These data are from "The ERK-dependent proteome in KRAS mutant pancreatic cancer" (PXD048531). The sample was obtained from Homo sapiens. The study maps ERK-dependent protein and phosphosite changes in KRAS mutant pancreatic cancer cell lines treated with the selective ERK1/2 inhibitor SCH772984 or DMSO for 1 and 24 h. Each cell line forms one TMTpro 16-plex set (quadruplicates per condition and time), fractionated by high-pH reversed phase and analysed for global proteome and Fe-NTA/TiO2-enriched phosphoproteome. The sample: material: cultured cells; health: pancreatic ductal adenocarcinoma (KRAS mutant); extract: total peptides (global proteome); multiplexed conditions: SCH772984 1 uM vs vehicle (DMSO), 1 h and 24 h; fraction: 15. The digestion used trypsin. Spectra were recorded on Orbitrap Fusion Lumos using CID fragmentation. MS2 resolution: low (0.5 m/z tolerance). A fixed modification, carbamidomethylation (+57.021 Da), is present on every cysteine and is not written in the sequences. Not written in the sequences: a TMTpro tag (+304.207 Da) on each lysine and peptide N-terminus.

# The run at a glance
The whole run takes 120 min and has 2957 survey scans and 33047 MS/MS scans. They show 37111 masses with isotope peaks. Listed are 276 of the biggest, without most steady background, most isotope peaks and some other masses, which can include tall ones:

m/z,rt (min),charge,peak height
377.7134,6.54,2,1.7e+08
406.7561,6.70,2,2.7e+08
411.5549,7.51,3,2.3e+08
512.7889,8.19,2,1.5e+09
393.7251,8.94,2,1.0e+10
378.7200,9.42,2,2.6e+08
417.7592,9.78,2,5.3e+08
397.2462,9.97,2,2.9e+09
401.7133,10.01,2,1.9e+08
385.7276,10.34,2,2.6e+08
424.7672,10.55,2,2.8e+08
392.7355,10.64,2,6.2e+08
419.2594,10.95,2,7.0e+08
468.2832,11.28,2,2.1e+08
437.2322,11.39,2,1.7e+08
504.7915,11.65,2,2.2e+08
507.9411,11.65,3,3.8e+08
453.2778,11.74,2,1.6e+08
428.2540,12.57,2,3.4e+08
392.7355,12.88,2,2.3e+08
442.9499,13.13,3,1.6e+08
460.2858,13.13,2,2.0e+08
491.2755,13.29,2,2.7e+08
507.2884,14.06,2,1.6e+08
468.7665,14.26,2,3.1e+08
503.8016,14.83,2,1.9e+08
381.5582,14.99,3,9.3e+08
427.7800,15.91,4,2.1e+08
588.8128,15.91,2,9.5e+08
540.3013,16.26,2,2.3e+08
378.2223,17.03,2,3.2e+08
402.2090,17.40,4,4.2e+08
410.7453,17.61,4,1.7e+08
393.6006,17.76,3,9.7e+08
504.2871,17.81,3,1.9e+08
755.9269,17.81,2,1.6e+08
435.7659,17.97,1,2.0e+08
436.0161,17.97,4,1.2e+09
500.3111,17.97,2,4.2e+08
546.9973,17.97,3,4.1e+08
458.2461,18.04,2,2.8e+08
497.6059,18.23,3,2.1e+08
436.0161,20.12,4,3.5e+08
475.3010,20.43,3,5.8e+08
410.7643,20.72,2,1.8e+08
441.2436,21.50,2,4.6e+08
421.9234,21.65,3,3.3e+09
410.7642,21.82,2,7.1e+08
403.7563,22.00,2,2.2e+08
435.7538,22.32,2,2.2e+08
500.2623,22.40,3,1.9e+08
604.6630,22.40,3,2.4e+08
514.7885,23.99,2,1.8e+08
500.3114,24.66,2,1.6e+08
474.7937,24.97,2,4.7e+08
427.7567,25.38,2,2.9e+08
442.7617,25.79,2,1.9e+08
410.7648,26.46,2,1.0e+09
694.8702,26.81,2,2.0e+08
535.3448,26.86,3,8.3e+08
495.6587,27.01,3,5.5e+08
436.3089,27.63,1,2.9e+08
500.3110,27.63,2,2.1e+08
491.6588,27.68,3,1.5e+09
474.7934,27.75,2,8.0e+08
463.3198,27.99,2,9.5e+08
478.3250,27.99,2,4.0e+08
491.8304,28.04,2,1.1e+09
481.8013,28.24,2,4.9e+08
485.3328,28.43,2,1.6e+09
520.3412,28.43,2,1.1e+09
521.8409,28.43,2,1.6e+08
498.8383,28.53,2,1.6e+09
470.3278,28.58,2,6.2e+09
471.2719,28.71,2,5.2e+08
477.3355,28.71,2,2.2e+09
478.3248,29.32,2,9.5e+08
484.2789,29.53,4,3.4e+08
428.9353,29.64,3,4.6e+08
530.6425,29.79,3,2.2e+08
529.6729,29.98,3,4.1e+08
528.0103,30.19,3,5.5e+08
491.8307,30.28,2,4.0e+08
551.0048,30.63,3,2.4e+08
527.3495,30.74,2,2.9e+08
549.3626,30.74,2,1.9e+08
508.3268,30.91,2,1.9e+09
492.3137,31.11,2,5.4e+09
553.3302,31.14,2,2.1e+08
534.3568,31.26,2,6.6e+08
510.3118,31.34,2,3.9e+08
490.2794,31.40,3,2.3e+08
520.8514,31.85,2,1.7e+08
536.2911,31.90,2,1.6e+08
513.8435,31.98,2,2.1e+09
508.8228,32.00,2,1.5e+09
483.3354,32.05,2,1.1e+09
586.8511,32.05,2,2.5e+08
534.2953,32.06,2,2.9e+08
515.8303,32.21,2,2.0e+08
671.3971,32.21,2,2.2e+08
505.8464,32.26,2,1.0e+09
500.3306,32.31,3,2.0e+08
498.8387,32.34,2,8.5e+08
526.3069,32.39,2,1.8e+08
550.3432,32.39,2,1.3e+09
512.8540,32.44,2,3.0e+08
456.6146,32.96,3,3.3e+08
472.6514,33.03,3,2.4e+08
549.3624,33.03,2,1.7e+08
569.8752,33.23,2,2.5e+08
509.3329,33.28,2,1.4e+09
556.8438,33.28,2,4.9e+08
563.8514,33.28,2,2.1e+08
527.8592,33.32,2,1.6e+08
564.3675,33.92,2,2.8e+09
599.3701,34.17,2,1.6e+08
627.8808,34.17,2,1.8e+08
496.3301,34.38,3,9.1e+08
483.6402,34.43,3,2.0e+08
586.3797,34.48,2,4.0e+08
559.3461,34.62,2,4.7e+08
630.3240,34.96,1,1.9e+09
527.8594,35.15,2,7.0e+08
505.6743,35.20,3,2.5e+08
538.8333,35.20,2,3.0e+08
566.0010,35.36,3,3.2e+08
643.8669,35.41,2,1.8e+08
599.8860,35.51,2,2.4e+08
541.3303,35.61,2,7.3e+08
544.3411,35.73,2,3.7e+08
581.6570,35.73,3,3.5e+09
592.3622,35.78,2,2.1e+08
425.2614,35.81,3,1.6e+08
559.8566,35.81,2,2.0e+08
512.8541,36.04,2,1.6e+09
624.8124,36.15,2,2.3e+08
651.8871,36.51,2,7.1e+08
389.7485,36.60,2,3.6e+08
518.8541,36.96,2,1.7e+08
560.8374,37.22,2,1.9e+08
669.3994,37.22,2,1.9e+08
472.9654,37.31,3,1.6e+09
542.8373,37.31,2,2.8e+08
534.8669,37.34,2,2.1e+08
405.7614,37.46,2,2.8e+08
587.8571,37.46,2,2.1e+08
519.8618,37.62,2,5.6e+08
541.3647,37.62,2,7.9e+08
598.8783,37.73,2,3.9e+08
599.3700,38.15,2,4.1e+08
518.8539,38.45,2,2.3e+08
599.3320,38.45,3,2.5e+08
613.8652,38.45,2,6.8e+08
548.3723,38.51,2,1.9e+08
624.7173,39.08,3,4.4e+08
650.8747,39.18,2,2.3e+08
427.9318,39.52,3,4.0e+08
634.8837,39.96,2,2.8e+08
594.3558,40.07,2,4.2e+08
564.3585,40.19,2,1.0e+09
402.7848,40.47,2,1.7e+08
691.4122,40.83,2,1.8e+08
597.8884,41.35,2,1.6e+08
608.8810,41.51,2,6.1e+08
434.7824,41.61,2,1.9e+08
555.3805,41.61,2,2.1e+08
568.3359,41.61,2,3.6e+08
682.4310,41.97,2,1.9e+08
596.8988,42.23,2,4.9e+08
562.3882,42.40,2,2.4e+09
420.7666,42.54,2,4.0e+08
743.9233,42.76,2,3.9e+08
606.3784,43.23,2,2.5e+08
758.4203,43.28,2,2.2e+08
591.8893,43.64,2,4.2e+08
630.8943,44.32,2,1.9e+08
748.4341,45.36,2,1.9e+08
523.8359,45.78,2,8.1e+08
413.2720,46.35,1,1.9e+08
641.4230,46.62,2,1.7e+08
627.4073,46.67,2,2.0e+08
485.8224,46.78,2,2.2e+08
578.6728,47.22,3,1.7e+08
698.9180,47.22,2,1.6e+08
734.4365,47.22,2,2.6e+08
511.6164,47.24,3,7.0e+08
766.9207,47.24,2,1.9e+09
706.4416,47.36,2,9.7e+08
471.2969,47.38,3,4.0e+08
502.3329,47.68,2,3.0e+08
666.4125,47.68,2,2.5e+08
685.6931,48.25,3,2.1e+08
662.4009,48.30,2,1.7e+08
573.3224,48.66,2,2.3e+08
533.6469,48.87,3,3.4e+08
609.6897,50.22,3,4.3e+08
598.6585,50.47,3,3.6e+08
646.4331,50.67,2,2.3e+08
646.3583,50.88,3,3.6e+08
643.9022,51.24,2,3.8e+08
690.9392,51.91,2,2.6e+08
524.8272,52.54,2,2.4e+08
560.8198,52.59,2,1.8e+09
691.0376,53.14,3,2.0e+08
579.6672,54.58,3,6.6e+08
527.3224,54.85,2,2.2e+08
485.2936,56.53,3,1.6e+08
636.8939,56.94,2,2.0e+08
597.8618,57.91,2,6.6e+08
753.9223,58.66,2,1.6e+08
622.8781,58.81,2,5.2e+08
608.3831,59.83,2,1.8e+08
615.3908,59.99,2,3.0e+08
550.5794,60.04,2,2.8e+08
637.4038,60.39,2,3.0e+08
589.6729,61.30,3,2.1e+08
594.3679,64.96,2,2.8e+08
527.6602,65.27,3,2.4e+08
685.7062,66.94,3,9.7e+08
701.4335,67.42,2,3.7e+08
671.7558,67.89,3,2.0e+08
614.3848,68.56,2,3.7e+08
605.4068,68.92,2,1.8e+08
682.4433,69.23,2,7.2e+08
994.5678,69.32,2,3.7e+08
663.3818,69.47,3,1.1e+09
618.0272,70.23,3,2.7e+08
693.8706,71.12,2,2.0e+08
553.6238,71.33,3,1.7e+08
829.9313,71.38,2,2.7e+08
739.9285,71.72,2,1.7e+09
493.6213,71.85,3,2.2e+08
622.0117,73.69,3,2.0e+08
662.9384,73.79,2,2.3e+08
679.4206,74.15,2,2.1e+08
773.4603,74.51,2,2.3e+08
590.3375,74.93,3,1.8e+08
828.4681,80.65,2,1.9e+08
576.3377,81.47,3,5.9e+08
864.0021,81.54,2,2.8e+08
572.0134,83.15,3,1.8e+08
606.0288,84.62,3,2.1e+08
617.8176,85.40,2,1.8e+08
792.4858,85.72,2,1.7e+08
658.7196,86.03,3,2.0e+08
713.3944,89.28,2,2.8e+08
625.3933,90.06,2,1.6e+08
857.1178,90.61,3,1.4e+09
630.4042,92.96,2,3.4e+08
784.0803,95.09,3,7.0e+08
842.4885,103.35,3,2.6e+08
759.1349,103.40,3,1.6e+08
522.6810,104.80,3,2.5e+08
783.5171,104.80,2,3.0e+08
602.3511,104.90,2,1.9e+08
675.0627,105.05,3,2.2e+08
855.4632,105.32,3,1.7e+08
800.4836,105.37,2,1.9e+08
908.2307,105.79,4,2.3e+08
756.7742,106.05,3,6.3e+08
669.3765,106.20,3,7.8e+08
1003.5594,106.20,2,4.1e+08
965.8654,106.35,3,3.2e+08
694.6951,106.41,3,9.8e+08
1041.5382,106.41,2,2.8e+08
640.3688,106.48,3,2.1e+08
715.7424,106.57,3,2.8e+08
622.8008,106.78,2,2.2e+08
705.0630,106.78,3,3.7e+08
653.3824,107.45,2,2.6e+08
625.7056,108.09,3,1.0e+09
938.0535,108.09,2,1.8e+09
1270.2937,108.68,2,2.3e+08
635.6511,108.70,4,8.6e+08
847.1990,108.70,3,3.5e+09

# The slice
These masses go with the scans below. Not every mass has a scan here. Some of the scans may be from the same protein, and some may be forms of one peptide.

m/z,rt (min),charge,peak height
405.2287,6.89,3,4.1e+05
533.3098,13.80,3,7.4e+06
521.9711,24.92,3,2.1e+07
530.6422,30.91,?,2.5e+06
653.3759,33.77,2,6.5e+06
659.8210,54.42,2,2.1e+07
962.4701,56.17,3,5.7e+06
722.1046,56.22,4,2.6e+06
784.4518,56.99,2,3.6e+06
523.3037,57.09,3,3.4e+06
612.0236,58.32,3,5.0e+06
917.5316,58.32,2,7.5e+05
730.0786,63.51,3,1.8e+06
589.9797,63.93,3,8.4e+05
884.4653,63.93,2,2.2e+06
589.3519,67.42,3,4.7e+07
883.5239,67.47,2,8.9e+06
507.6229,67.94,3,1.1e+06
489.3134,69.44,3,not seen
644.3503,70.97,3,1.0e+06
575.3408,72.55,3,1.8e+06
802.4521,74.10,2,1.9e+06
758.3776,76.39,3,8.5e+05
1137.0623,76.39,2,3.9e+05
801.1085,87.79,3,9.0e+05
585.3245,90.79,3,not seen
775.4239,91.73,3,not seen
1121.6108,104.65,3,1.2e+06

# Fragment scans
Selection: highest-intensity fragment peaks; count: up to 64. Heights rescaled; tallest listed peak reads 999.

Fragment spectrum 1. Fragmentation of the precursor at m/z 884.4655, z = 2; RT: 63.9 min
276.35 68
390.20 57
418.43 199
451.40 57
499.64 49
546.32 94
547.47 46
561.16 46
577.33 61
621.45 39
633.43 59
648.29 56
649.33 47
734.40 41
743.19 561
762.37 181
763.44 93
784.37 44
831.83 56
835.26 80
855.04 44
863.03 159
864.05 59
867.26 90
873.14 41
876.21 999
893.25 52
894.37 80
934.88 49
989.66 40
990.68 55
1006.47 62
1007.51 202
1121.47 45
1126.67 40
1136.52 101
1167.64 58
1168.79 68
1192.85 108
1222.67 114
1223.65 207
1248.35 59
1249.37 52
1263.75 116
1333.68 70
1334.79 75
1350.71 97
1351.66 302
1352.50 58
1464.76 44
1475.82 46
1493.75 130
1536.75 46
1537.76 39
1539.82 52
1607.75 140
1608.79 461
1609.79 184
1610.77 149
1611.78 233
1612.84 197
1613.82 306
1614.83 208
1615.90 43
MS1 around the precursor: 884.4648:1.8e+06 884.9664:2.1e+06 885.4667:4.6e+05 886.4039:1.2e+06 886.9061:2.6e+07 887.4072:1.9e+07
Fragment annotation: y2 (276.35) | y5 (577.33) | y6 (648.29) | y9 (1006.47) | y11 (1222.67) | y12 (1350.71) | b1 (418.43) | b2 (546.32) | b3 (633.43) | b6 (989.66) | y12-NH3 (1333.68) | b11-NH3 (1475.82) | a4 (734.40) | a11 (1464.76) | b4 or y7-NH3 (762.37) | b2 M+1 (547.47)
Likeliest peptide: LQSEINMAATETR
Conf.: 0.99
Not ruled out: none found
Source protein: Periplakin (PPL, O60437)

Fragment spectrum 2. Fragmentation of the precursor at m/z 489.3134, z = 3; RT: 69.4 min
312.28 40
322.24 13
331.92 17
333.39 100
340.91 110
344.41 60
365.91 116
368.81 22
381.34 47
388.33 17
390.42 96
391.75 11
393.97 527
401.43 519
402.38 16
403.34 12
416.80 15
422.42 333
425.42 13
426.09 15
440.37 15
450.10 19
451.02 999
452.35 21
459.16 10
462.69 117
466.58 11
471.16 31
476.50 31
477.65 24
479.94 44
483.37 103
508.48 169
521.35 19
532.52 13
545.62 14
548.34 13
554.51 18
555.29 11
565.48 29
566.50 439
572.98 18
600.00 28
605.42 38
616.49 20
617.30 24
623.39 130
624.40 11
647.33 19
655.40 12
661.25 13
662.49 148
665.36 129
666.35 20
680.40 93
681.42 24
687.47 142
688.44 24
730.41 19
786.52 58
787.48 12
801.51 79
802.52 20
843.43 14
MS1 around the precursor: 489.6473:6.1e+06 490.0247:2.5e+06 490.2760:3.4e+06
Fragment annotation: y2 (566.50) | y3 (665.36) | y3^2 (333.39) | y4^2 (368.81) | b3 (617.30) | b4^2 (365.91) | b5 (801.51) | b5^2 (401.43) | b6^2 (451.02) | b7^2 (508.48) | precursor-H2O^3 (483.37) | y3 M+1 (666.35) | b5 M+1 (802.52)
Likeliest peptide: VVNLAVDK
Conf.: 0.65
Not ruled out: none of these, 0.35
Source protein: WD repeat-containing protein 3 (WDR3, Q9UNX4), if the peptide is right

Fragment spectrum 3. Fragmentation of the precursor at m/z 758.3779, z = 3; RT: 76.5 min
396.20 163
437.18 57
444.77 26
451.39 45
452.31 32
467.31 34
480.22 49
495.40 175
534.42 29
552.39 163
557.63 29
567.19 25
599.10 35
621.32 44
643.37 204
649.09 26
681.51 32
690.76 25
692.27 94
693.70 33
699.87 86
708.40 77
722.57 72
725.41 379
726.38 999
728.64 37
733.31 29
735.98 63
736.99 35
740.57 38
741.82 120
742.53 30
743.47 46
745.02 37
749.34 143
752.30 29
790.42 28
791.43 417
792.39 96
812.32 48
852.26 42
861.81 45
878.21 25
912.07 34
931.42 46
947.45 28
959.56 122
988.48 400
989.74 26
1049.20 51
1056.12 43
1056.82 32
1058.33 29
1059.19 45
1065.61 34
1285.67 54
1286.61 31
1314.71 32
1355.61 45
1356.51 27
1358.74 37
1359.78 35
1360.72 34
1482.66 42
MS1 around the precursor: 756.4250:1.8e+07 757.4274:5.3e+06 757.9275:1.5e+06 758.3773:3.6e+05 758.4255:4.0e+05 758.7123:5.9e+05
Fragment annotation: y5 (552.39) | y10 (988.48) | y14 (1314.71) | y16 (1482.66) | b3 (621.32) | b4 (692.27) | b5 (791.43) | b5^2 (396.20) | b7 (959.56) | b11 (1285.67) | b11^2 (643.37) | b13^2 (740.57) | b19^2 (1049.20) | y4-H2O (437.18) | b5 M+1 (792.39) | b11 M+1 (1286.61)
Likeliest peptide: MGQAVPAPTGAPPGGQPDYSA
Conf.: 0.90
Not ruled out: none found
Source protein: Far upstream element-binding protein 1 (FUBP1, Q96AE4)

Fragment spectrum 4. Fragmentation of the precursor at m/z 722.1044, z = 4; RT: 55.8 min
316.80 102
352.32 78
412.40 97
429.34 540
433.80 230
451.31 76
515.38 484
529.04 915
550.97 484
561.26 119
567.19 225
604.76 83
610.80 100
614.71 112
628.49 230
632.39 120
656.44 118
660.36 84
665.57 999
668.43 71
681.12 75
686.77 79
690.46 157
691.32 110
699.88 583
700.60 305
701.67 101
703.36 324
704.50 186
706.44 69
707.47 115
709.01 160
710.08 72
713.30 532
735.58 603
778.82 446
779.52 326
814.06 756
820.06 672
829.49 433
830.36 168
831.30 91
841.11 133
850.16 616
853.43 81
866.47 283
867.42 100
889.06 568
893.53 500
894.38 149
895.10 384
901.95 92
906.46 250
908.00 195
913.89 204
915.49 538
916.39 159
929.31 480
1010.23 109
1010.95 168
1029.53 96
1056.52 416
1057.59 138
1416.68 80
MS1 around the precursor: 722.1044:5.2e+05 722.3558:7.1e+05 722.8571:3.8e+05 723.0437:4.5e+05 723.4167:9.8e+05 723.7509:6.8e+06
Fragment annotation: y4 (429.34) | y10 (1056.52) | y10^2 (529.04) | y13^2 (686.77) | y14^2 (735.58) | y15^2 (778.82) | y16^2 (829.49) | y17^2 (893.53) | y18^2 (929.31) | y19^2 (1010.95) | b2 (561.26) | b3 (632.39) | b3^2 (316.80) | b4 (703.36) | b4^2 (352.32) | b5 (866.47) | b5^2 (433.80) | b6 (1029.53) | b10 (1416.68) | b10^2 (709.01) | b13^2 (850.16) | b14^2 (915.49) | b13-H2O^2 (841.11) | b14-H2O^2 (906.46) | b4 M+1 (704.50) | b5 M+1 (867.42) | y10 M+1 (1057.59)
Likeliest peptide: QQAAYYAQTSPQGMPQHPPAPQGQ
Conf.: 0.99
Not ruled out: none found
Source protein: Far upstream element-binding protein 1 (FUBP1, Q96AE4)

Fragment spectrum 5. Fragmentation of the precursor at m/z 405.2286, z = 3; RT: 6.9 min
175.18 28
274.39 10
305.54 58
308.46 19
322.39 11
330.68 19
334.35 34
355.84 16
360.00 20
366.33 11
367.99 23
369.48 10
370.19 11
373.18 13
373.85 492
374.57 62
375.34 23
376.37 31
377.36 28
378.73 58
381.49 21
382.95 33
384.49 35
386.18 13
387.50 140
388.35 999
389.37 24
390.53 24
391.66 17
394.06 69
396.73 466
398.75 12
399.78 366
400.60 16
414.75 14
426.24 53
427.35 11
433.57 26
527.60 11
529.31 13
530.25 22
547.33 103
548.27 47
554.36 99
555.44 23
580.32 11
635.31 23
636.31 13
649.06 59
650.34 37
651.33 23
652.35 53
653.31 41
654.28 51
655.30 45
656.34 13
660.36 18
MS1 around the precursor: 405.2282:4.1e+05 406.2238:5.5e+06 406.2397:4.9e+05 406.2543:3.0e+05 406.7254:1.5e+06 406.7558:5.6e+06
Fragment annotation: y1 (175.18) | y3 (426.24) | y4 (554.36) | y5^2 (334.35) | b2 (547.33) | y3 M+1 (427.35) | b2 M+1 (548.27) | y4 M+1 (555.44)
Likeliest peptide: QNLQNHR
Conf.: 0.98
Not ruled out: none found
Source protein: Cytosolic carboxypeptidase 1 (AGTPBP1, Q9UPW5)

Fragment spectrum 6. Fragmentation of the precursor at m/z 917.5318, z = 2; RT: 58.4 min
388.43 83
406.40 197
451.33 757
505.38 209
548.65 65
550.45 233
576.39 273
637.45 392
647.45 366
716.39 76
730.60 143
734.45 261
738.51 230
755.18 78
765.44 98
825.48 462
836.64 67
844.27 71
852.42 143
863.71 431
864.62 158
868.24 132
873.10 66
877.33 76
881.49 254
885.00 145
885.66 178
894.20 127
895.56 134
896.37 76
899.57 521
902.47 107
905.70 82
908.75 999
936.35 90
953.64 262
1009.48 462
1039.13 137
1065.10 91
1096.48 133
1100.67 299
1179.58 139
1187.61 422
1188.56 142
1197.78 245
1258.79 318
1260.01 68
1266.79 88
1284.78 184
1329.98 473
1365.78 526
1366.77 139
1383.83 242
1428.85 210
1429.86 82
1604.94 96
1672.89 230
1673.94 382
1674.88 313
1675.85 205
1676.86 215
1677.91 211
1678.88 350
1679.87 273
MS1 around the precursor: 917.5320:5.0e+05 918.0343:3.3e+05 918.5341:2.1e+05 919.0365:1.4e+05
Fragment annotation: y1 (451.33) | y2 (550.45) | y3 (637.45) | y4 (738.51) | y5 (825.48) | y6 (953.64) | y7 (1100.67) | y8 (1187.61) | y9 (1258.79) | y10 (1329.98) | y11 (1428.85) | b1 (406.40) | b2 (505.38) | b3 (576.39) | b4 (647.45) | b5 (734.45) | b6 (881.49) | b7 (1009.48) | b9 (1197.78) | b10 (1284.78) | b11 (1383.83) | b5-H2O (716.39) | b9-H2O (1179.58) | b10-H2O (1266.79) | b11-H2O (1365.78) | precursor-H2O^2 (908.75) | y8 M+1 (1188.56) | y11 M+1 (1429.86)
Likeliest peptide: TVAASFQSTSVK
Conf.: 0.99
Not ruled out: none found
Source protein: LIM domain and actin-binding protein 1 (LIMA1, Q9UHB6)

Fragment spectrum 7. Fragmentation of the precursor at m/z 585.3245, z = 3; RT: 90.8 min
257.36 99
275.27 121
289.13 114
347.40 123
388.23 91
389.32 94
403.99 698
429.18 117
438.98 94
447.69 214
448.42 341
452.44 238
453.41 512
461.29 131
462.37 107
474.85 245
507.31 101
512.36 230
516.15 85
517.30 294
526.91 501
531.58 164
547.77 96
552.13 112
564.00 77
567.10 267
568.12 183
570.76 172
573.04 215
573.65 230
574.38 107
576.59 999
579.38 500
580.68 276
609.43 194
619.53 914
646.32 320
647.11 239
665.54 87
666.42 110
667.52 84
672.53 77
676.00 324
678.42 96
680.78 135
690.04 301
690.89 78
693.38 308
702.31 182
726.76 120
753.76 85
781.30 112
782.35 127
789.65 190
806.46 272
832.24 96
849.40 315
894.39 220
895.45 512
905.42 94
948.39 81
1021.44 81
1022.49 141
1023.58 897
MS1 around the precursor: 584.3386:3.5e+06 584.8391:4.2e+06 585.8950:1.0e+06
Fragment annotation: y2 (289.13) | y4 (517.30) | y6 (702.31) | y7 (849.40) | y8 (948.39) | y8^2 (474.85) | y9^2 (531.58) | b3 (693.38) | b4 (806.46) | b5^2 (453.41) | b6^2 (526.91) | b8^2 (619.53) | b9^2 (676.00) | y3 or b4^2 (403.99) | precursor-H2O^3 (579.38)
Likeliest peptide: QFILVM(ox)NALDNR
Conf.: 0.99
Not ruled out: none found
Source protein: SUMO-activating enzyme subunit 2 (UBA2, Q9UBT2)

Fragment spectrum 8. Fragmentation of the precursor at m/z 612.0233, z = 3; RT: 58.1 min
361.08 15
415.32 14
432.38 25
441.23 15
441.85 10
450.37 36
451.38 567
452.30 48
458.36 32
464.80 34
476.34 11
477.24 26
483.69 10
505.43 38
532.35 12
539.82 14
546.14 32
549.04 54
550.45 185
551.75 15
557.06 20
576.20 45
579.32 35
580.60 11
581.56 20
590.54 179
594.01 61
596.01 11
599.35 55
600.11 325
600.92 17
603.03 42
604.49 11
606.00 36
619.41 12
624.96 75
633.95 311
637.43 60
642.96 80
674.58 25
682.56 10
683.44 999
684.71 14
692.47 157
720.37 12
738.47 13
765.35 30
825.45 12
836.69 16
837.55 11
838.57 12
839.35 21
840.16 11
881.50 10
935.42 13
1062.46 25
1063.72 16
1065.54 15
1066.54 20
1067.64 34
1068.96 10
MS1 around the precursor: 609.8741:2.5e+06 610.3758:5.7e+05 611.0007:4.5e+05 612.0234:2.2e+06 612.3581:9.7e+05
The same neutral mass as scan 6, at another charge and at about the same time. Shared peaks include scan 6's b2, y1, y2 and y3.
Fragment annotation: y1 (451.38) | y2 (550.45) | y3 (637.43) | b2 (505.43) | b8^2 (549.04) | b9^2 (599.35) | b10^2 (642.96) | b11^2 (692.47) | b6-H2O^2 (432.38) | b9-H2O^2 (590.54) | b10-H2O^2 (633.95) | b11-H2O^2 (683.44) | y1 M+1 (452.30)
Likeliest peptide: TVAASFQSTSVK
Conf.: 0.99
Not ruled out: none found
Source protein: LIM domain and actin-binding protein 1 (LIMA1, Q9UHB6)

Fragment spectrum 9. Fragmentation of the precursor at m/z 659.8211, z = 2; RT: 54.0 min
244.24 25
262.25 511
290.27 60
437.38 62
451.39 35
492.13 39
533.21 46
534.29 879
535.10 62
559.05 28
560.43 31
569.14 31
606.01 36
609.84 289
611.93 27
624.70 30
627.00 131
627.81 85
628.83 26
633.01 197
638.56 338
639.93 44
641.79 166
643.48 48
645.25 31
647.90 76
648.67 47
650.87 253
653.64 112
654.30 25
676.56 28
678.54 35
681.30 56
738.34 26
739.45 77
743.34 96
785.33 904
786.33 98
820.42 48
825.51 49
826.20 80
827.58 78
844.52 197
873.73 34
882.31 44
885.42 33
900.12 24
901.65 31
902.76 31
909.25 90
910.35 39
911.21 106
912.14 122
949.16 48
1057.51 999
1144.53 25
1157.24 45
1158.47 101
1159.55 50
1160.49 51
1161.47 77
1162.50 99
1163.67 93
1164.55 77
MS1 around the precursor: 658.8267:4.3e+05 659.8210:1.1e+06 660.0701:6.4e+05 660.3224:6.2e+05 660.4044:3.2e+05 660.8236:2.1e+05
Fragment annotation: no ion series assigned
Likeliest peptide: unknown

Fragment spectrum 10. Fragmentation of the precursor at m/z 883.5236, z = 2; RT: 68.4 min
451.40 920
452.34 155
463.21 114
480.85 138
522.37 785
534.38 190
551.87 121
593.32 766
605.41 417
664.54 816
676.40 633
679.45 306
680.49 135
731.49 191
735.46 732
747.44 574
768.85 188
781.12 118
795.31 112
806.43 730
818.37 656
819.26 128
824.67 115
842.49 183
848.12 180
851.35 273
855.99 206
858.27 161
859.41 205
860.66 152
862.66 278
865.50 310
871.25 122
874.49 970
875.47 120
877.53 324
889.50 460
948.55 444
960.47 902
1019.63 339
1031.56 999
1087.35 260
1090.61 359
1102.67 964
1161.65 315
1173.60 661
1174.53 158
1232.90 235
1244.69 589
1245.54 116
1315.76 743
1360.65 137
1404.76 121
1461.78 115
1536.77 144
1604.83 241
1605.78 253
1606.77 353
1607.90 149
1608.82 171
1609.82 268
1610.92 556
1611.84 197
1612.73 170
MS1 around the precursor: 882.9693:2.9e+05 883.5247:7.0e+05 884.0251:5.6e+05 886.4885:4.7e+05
Fragment annotation: y1 (451.40) | y2 (522.37) | y3 (593.32) | y4 (664.54) | y5 (735.46) | y6 (806.43) | y7 (877.53) | y8 (948.55) | y9 (1019.63) | y10 (1090.61) | y11 (1161.65) | b2 (463.21) | b3 (534.38) | b4 (605.41) | b5 (676.40) | b6 (747.44) | b7 (818.37) | b8 (889.50) | b9 (960.47) | b10 (1031.56) | b11 (1102.67) | b12 (1173.60) | b13 (1244.69) | b14 (1315.76) | precursor-H2O^2 (874.49) | y1 M+1 (452.34) | b7 M+1 (819.26) | b12 M+1 (1174.53) | b13 M+1 (1245.54)
Likeliest peptide: SAAAAAAAAAAAAAK
Conf.: 0.99
Not ruled out: none found
Source protein: Homeobox protein HMX3 (HMX3, A6NHT5)

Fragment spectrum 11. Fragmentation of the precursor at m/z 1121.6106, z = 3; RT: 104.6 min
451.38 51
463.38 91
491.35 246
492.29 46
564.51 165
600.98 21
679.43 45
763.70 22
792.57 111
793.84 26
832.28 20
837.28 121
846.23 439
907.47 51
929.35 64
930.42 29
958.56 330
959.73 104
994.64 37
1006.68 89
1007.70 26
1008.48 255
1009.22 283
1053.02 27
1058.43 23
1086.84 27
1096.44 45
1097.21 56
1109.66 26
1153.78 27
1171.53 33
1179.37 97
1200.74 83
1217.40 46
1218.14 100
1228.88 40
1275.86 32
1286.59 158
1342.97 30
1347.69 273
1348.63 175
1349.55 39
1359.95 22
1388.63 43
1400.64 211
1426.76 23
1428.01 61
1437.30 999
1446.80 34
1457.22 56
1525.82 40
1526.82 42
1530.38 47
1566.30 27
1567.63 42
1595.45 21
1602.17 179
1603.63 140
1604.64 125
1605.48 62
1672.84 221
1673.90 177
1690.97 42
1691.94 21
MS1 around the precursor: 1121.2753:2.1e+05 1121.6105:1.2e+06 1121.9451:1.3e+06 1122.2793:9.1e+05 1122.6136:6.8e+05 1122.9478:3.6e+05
Fragment annotation: y1 (451.38) | y2 (564.51) | y3 (679.43) | y4 (792.57) | y5 (907.47) | y6 (1006.68) | y9 (1347.69) | y10 (1446.80) | y12^2 (837.28) | y16^2 (1218.14) | y19^2 (1388.63) | y20^3 (958.56) | b1 (491.35) | b5 (929.35) | b6 (1058.43) | b7 (1171.53) | b9 (1690.97) | b9^2 (846.23) | b12^2 (1008.48) | b15^2 (1179.37) | b16^2 (1228.88) | b17^2 (1286.59) | b18^2 (1342.97) | b19^2 (1400.64) | a1 (463.38) | y12 or b9-H2O (1672.84) | b1 M+1 (492.29) | b5 M+1 (930.42) | y6 M+1 (1007.70) | y9 M+1 (1348.63) | b9 M+1 (1691.94)
Likeliest peptide: WPPEDEISKPEVPEDVDLDLK
Conf.: 0.99
Not ruled out: none found
Source protein: LIM domain and actin-binding protein 1 (LIMA1, Q9UHB6)

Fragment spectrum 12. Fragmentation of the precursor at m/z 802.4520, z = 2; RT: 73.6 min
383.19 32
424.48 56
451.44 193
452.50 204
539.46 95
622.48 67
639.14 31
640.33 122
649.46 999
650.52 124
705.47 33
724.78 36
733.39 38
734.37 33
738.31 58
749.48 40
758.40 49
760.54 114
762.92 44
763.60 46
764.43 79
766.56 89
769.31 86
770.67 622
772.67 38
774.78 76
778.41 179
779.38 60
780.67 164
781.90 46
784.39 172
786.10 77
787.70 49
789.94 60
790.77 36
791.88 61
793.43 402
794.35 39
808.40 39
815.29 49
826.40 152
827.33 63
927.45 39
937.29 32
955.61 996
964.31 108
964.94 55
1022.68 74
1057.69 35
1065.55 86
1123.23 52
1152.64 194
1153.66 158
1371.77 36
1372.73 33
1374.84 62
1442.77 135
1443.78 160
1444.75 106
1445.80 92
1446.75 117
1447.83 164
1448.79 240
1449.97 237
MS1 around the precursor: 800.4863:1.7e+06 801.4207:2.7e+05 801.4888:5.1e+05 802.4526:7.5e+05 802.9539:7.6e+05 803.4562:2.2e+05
Fragment annotation: y1 (451.44) | y3 (649.46) | y4 (778.41) | y6 (1065.55) | y7 (1152.64) | b1 (452.50) | b2 (539.46) | b3 (640.33) | b4 (826.40) | b5 (955.61) | y4-H2O (760.54) | b3-H2O (622.48) | b4-H2O (808.40) | a1 (424.48) | a5 (927.45) | precursor-H2O^2 (793.43) | y3 M+1 (650.52) | y4 M+1 (779.38) | b4 M+1 (827.33)
Likeliest peptide: FSTWEPTK
Conf.: 0.99
Not ruled out: none found
Source protein: Ubiquitin carboxyl-terminal hydrolase 22 (USP22, Q9UPT9)

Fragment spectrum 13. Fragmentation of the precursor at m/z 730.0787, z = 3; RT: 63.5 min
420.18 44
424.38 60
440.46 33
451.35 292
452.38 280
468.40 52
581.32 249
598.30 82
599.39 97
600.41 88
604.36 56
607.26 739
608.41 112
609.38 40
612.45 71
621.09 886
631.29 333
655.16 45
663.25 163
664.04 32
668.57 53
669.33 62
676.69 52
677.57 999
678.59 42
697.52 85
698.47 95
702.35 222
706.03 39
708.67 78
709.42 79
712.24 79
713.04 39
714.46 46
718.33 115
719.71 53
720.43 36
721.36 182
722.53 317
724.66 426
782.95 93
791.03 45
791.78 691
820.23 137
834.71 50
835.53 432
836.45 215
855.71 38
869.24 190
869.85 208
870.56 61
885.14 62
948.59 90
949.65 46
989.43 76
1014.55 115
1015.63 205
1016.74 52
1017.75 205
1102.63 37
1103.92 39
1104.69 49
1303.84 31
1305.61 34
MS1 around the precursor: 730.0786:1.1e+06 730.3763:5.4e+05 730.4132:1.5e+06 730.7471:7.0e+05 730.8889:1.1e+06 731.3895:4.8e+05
Fragment annotation: y1 (451.35) | y3 (607.26) | y4 (722.53) | y5 (835.53) | y6 (948.59) | y13^2 (885.14) | b1 (420.18) | b3 (604.36) | b6 (989.43) | b8^2 (621.09) | b9^2 (677.57) | b11^2 (791.78) | b12^2 (820.23) | b13^2 (869.85) | b4-H2O (714.46) | y3 M+1 (608.41) | y5 M+1 (836.45) | y6 M+1 (949.65)
Likeliest peptide: N(deam)ALQQENHIIDGVK
Conf.: 0.98
Not ruled out: none found
Source protein: SRA stem-loop-interacting RNA-binding protein, mitochondrial (SLIRP, Q9GZT3)

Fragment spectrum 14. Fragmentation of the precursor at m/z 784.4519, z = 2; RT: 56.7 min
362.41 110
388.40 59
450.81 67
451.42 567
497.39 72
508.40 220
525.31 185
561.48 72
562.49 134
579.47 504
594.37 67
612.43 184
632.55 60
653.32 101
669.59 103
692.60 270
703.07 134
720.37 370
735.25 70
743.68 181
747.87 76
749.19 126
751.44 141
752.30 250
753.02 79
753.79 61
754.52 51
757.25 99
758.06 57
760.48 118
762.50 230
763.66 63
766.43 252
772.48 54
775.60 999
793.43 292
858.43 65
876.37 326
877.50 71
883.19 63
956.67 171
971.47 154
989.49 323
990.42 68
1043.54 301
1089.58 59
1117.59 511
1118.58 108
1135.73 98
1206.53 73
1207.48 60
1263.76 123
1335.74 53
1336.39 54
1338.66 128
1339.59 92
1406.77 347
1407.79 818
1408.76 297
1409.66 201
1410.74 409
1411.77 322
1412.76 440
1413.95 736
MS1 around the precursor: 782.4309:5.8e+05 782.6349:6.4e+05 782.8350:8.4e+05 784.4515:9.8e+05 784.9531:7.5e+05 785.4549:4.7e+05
Fragment annotation: y1 (451.42) | y2 (579.47) | y3 (692.60) | y4 (793.43) | y5 (956.67) | y6 (1043.54) | y7 (1206.53) | b1 (362.41) | b2 (525.31) | b3 (612.43) | b5 (876.37) | b6 (989.49) | b7 (1117.59) | y2-H2O (561.48) | y2-NH3 (562.49) | b3-H2O (594.37) | b4-H2O (757.25) | b5-H2O (858.43) | b6-H2O (971.47) | a2 (497.39) | a7 (1089.58) | precursor-H2O^2 (775.60) | b4-H2O M+1 (758.06) | b5 M+1 (877.50) | b6 M+1 (990.42) | b7 M+1 (1118.58) | y7 M+1 (1207.48)
Likeliest peptide: GYSYTLQK
Conf.: 0.99
Not ruled out: none found
Source protein: Periplakin (PPL, O60437)

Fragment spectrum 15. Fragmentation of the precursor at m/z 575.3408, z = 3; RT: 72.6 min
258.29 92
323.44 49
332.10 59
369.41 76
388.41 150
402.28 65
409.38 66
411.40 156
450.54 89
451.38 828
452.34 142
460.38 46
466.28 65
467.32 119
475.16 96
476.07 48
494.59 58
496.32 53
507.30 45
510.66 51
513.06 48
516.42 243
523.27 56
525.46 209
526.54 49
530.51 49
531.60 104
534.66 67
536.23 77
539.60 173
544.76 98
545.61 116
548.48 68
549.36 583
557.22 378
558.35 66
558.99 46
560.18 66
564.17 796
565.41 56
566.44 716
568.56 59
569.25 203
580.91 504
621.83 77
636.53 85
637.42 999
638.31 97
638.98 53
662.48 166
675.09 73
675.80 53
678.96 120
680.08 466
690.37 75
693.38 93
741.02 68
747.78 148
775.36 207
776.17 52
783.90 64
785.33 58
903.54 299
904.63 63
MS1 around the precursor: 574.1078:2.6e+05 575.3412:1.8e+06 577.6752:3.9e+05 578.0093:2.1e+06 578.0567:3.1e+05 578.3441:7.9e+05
Fragment annotation: y1 (451.38) | y2 (564.17) | y3 (693.38) | y4^2 (411.40) | y5^2 (475.16) | b3 (662.48) | b4 (775.36) | b4^2 (388.41) | b5 (903.54) | b6^2 (516.42) | b7^2 (580.91) | b8^2 (637.42) | b4 M+1 (776.17) | b5 M+1 (904.63)
Likeliest peptide: DLEIQQELK
Conf.: 0.99
Not ruled out: none found
Source protein: Centromere-associated protein E (CENPE, Q02224)

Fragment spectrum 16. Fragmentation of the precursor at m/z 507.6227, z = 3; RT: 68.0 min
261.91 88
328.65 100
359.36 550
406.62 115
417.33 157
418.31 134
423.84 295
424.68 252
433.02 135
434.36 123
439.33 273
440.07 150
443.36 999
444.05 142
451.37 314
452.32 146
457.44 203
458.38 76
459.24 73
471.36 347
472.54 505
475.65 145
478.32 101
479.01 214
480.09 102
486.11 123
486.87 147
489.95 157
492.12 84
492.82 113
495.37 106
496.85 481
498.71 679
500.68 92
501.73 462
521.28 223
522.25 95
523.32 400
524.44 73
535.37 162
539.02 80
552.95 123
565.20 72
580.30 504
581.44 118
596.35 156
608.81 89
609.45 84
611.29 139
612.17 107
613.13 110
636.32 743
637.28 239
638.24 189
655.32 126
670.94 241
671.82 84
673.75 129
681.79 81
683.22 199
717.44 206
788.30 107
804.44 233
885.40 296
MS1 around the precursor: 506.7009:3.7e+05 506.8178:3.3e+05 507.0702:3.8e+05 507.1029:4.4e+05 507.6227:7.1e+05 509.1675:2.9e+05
Fragment annotation: y3 (417.33) | y4 (580.30) | y5 (717.44) | y5^2 (359.36) | y6 (788.30) | y7 (885.40) | y7^2 (443.36) | y9^2 (535.37) | b2 (523.32) | b3 (636.32) | b5 (804.44) | b6^2 (471.36) | b7^2 (552.95) | b8^2 (609.45) | precursor-H2O^3 (501.73) | b2 M+1 (524.44) | y4 M+1 (581.44) | b3 M+1 (637.28)
Likeliest peptide: FALPAHYLER
Conf.: 0.99
Not ruled out: none found
Source protein: Homeobox protein HMX3 (HMX3, A6NHT5)

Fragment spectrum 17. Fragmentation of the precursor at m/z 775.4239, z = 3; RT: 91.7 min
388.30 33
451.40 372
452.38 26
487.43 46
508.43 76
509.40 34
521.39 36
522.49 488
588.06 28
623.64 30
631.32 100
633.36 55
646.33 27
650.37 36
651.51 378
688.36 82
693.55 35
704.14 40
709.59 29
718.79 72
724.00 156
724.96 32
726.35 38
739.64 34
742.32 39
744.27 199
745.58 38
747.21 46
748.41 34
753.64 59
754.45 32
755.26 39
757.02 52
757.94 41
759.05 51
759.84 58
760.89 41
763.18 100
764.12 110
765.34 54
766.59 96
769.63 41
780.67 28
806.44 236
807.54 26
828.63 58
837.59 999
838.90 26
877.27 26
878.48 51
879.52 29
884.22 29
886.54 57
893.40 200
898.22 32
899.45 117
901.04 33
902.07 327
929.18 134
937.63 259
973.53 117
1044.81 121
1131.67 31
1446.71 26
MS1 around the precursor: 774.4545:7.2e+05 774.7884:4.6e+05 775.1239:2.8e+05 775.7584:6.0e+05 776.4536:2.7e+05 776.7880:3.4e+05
Fragment annotation: y1 (451.40) | y2 (522.49) | y3 (651.51) | y5 (878.48) | b6 (973.53) | b7 (1044.81) | b8 (1131.67) | b10^2 (688.36) | b11 (1446.71) | b11^2 (724.00) | b13^2 (837.59) | b14^2 (902.07) | b15^2 (937.63) | y1 M+1 (452.38) | y5 M+1 (879.52)
Likeliest peptide: DLLNNVASDEANLEAK
Conf.: 0.99
Not ruled out: none found
Source protein: Clusterin-associated protein 1 (CLUAP1, Q96AJ1)

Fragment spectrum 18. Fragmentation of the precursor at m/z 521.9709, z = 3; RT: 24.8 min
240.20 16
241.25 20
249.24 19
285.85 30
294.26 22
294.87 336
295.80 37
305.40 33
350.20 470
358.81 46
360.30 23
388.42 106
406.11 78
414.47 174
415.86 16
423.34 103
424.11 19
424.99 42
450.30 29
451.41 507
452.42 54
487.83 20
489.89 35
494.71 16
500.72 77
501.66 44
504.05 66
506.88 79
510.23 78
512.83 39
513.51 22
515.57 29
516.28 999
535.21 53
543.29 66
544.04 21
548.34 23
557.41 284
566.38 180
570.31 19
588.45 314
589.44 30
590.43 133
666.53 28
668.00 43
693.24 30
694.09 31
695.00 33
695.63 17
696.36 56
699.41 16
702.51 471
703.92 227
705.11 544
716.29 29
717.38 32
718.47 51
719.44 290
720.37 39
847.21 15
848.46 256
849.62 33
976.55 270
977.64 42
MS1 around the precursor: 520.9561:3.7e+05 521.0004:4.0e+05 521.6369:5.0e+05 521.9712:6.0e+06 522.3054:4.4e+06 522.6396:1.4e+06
Fragment annotation: y1 (451.41) | y2 (588.45) | y2^2 (294.87) | y4^2 (423.34) | b3 (590.43) | b4 (719.44) | b4^2 (360.30) | b5 (848.46) | b6 (976.55) | b7^2 (557.41) | y4-H2O^2 (414.47) | precursor-H2O^3 (516.28) | y1 M+1 (452.42) | y2 M+1 (589.44) | b4 M+1 (720.37) | b5 M+1 (849.62) | b6 M+1 (977.64)
Likeliest peptide: TLAEEQHK
Conf.: 0.99
Not ruled out: none found
Source protein: Periplakin (PPL, O60437)

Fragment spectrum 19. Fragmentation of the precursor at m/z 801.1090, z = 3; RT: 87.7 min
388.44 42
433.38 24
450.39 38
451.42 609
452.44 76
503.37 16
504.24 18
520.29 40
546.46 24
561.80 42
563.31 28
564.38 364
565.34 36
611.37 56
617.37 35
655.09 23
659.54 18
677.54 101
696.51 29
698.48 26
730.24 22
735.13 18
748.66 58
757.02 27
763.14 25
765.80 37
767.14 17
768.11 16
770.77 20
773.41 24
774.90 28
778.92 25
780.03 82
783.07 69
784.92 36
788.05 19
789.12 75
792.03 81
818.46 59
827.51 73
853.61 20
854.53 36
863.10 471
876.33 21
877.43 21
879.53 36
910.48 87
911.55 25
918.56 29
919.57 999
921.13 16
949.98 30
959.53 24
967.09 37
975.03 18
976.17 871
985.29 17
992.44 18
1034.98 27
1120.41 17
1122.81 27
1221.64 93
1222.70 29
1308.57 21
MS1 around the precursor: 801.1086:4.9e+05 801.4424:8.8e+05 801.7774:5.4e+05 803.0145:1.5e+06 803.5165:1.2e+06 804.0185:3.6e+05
Fragment annotation: y1 (451.42) | y2 (564.38) | y3 (677.54) | y4 (748.66) | b2 (520.29) | b3 (617.37) | b5 (879.53) | b8 (1221.64) | b8^2 (611.37) | b12^2 (827.51) | b13^2 (863.10) | b14^2 (919.57) | b15^2 (976.17) | y1-H2O (433.38) | y2-H2O (546.46) | b12-H2O^2 (818.46) | b14-H2O^2 (910.48) | y1 M+1 (452.44) | y2 M+1 (565.34) | b8 M+1 (1222.70)
Likeliest peptide: NTPYVNEVSTDEALLK
Conf.: 0.99
Not ruled out: none found
Source protein: Centromere-associated protein E (CENPE, Q02224)

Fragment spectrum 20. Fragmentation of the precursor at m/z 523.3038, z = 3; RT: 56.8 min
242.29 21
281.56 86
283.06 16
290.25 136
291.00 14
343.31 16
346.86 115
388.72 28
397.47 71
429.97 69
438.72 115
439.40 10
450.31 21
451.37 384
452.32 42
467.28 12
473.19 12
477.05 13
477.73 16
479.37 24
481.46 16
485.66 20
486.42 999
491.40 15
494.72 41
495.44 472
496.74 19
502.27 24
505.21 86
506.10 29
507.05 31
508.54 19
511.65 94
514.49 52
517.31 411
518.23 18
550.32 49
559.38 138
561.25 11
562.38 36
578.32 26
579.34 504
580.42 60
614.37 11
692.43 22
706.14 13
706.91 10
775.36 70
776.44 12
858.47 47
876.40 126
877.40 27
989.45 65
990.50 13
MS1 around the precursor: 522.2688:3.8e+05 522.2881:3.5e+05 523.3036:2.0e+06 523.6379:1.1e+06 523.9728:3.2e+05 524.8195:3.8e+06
The same neutral mass as scan 14, at another charge and at about the same time. The peaks in common include that scan's b5, b6, y1, y2 and y3.
Fragment annotation: y1 (451.37) | y2 (579.34) | y2^2 (290.25) | y3 (692.43) | y3^2 (346.86) | y4^2 (397.47) | b4 (775.36) | b5 (876.40) | b5^2 (438.72) | b6 (989.45) | b6^2 (495.44) | b7^2 (559.38) | y2-NH3 (562.38) | b5-H2O (858.47) | b6-H2O^2 (486.42) | b7-H2O^2 (550.32) | precursor-H2O^3 (517.31) | y1 M+1 (452.32) | y2 M+1 (580.42) | b4 M+1 (776.44) | b5 M+1 (877.40) | b6 M+1 (990.50)
Likeliest peptide: GYSYTLQK
Conf.: 0.95
Not ruled out: none found
Source protein: Periplakin (PPL, O60437)

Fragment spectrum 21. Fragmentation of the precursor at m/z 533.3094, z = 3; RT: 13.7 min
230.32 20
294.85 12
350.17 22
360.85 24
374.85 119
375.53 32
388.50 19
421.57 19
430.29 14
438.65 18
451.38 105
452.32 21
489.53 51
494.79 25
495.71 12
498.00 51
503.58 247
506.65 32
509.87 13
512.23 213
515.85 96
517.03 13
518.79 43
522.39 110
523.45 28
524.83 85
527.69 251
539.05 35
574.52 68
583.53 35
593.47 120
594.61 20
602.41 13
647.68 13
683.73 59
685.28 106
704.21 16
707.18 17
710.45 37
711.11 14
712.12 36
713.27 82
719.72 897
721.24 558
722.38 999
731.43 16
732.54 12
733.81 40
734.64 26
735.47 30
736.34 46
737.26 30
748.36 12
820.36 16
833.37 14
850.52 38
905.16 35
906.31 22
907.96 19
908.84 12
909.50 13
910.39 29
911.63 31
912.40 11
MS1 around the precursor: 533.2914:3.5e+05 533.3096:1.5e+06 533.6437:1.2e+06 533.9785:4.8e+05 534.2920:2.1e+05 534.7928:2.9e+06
Fragment annotation: y1 (451.38) | y2 (522.39) | y3 (593.47) | y4 (722.38) | y5 (850.52) | b4^2 (374.85) | b6^2 (503.58) | b7^2 (539.05) | b8^2 (574.52) | precursor-H2O^3 (527.69) | y1 M+1 (452.32) | y2 M+1 (523.45) | y3 M+1 (594.61)
Likeliest peptide: RGTEQEAAK
Conf.: 0.99
Not ruled out: none found
Source protein: Thyroid hormone receptor-associated protein 3 (THRAP3, Q9Y2W1)

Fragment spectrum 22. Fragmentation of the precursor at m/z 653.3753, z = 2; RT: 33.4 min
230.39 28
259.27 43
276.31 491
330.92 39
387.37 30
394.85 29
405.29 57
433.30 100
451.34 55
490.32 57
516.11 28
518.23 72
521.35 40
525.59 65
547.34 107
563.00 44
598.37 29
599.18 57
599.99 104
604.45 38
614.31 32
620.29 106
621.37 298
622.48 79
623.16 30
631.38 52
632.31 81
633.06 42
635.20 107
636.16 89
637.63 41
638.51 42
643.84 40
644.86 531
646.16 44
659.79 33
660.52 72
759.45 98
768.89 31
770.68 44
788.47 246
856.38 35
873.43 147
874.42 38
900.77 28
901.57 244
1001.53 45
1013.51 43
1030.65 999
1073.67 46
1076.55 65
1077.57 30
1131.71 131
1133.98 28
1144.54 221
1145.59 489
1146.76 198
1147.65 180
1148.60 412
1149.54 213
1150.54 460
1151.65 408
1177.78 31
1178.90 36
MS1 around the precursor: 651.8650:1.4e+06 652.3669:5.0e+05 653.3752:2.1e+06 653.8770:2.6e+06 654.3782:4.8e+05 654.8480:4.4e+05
Fragment annotation: y2 (276.31) | y4 (518.23) | y6 (759.45) | y7 (873.43) | b1 (433.30) | b2 (547.34) | b3 (660.52) | b4 (788.47) | b5 (901.57) | b6 (1030.65) | b7 (1131.71) | y7-NH3 (856.38) | b6-NH3 (1013.51) | a3 (632.31) | precursor-H2O^2 (644.86) | y7 M+1 (874.42)
Likeliest peptide: QNLQLETR
Conf.: 0.99
Not ruled out: none found
Source protein: Periplakin (PPL, O60437)

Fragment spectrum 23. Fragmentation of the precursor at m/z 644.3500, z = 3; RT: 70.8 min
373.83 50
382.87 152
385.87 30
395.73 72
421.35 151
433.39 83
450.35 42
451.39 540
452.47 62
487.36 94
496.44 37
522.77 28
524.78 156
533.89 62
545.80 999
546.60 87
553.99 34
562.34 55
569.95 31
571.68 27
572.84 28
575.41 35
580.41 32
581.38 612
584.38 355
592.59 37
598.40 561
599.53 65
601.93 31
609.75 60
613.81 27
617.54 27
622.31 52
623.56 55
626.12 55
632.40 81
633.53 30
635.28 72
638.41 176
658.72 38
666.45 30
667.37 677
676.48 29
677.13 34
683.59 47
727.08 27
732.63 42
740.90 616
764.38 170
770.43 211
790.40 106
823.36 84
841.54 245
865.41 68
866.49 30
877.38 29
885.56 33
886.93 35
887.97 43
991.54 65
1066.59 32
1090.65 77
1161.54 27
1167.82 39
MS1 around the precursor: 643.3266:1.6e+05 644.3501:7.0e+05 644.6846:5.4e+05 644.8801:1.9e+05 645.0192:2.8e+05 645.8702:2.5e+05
Fragment annotation: y1 (451.39) | y2 (598.40) | y4 (770.43) | y5 (841.54) | y5^2 (421.35) | b3 (562.34) | b5 (790.40) | b7 (991.54) | b8 (1090.65) | b8^2 (545.80) | b9^2 (581.38) | b11^2 (667.37) | b12^2 (740.90) | y1-H2O (433.39) | y2-H2O (580.41) | b2-H2O or b7-H2O^2 (487.36) | y1 M+1 (452.47) | y2 M+1 (599.53)
Likeliest peptide: AEGDISNVAN(deam)GFK
Conf.: 0.90
Not ruled out: none found
Source protein: Ataxin-10 (ATXN10, Q9UBB4)

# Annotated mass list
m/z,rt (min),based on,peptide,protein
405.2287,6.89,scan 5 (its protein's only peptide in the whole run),QNLQNHR,AGTPBP1 (rests on one peptide)
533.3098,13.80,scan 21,RGTEQEAAK,THRAP3
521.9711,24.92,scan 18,TLAEEQHK,PPL
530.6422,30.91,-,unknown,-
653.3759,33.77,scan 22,QNLQLETR,PPL
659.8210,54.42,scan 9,unknown,-
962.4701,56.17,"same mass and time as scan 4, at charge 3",QQAAYYAQTSPQGMPQHPPAPQGQ,FUBP1
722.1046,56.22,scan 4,QQAAYYAQTSPQGMPQHPPAPQGQ,FUBP1
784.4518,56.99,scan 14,GYSYTLQK,PPL
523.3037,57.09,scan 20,GYSYTLQK,PPL
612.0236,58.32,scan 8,TVAASFQSTSVK,LIMA1
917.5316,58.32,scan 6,TVAASFQSTSVK,LIMA1
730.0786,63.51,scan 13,N(deam)ALQQENHIIDGVK,SLIRP
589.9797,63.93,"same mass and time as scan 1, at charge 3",LQSEINMAATETR,PPL
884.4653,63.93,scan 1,LQSEINMAATETR,PPL
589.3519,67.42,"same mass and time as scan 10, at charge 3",SAAAAAAAAAAAAAK,HMX3
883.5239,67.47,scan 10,SAAAAAAAAAAAAAK,HMX3
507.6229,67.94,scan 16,FALPAHYLER,HMX3
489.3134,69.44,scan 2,VVNLAVDK (uncertain),"WDR3, if the peptide is right"
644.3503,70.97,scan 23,AEGDISNVAN(deam)GFK,ATXN10
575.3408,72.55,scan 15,DLEIQQELK,CENPE
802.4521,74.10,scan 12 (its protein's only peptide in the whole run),FSTWEPTK,USP22 (rests on one peptide)
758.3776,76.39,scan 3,MGQAVPAPTGAPPGGQPDYSA,FUBP1
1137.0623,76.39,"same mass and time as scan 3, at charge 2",MGQAVPAPTGAPPGGQPDYSA,FUBP1
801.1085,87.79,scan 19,NTPYVNEVSTDEALLK,CENPE
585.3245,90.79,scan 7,QFILVM(ox)NALDNR,UBA2
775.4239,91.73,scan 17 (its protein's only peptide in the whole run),DLLNNVASDEANLEAK,CLUAP1 (rests on one peptide)
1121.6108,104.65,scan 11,WPPEDEISKPEVPEDVDLDLK,LIMA1

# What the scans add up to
- Scans 1, 14, 18, 20 and 22: 4 peptides of Periplakin (PPL, O60437). These scans cover residues 420-427, 956-963, 1573-1580 and 1582-1594 of its 1756 residues.
- Scans 3 and 4: 2 peptides of Far upstream element-binding protein 1 (FUBP1, Q96AE4). These scans cover residues 593-613 and 621-644 of its 644 residues.
- Scans 6, 8 and 11: 2 peptides of LIM domain and actin-binding protein 1 (LIMA1, Q9UHB6). These scans cover residues 556-576 and 592-603 of its 759 residues.
- Scans 10 and 16: 2 peptides of Homeobox protein HMX3 (HMX3, A6NHT5). These scans cover residues 60-74 and 103-112 of its 357 residues.
- Scans 15 and 19: 2 peptides of Centromere-associated protein E (CENPE, Q02224). These scans cover residues 331-346 and 1919-1927 of its 2701 residues.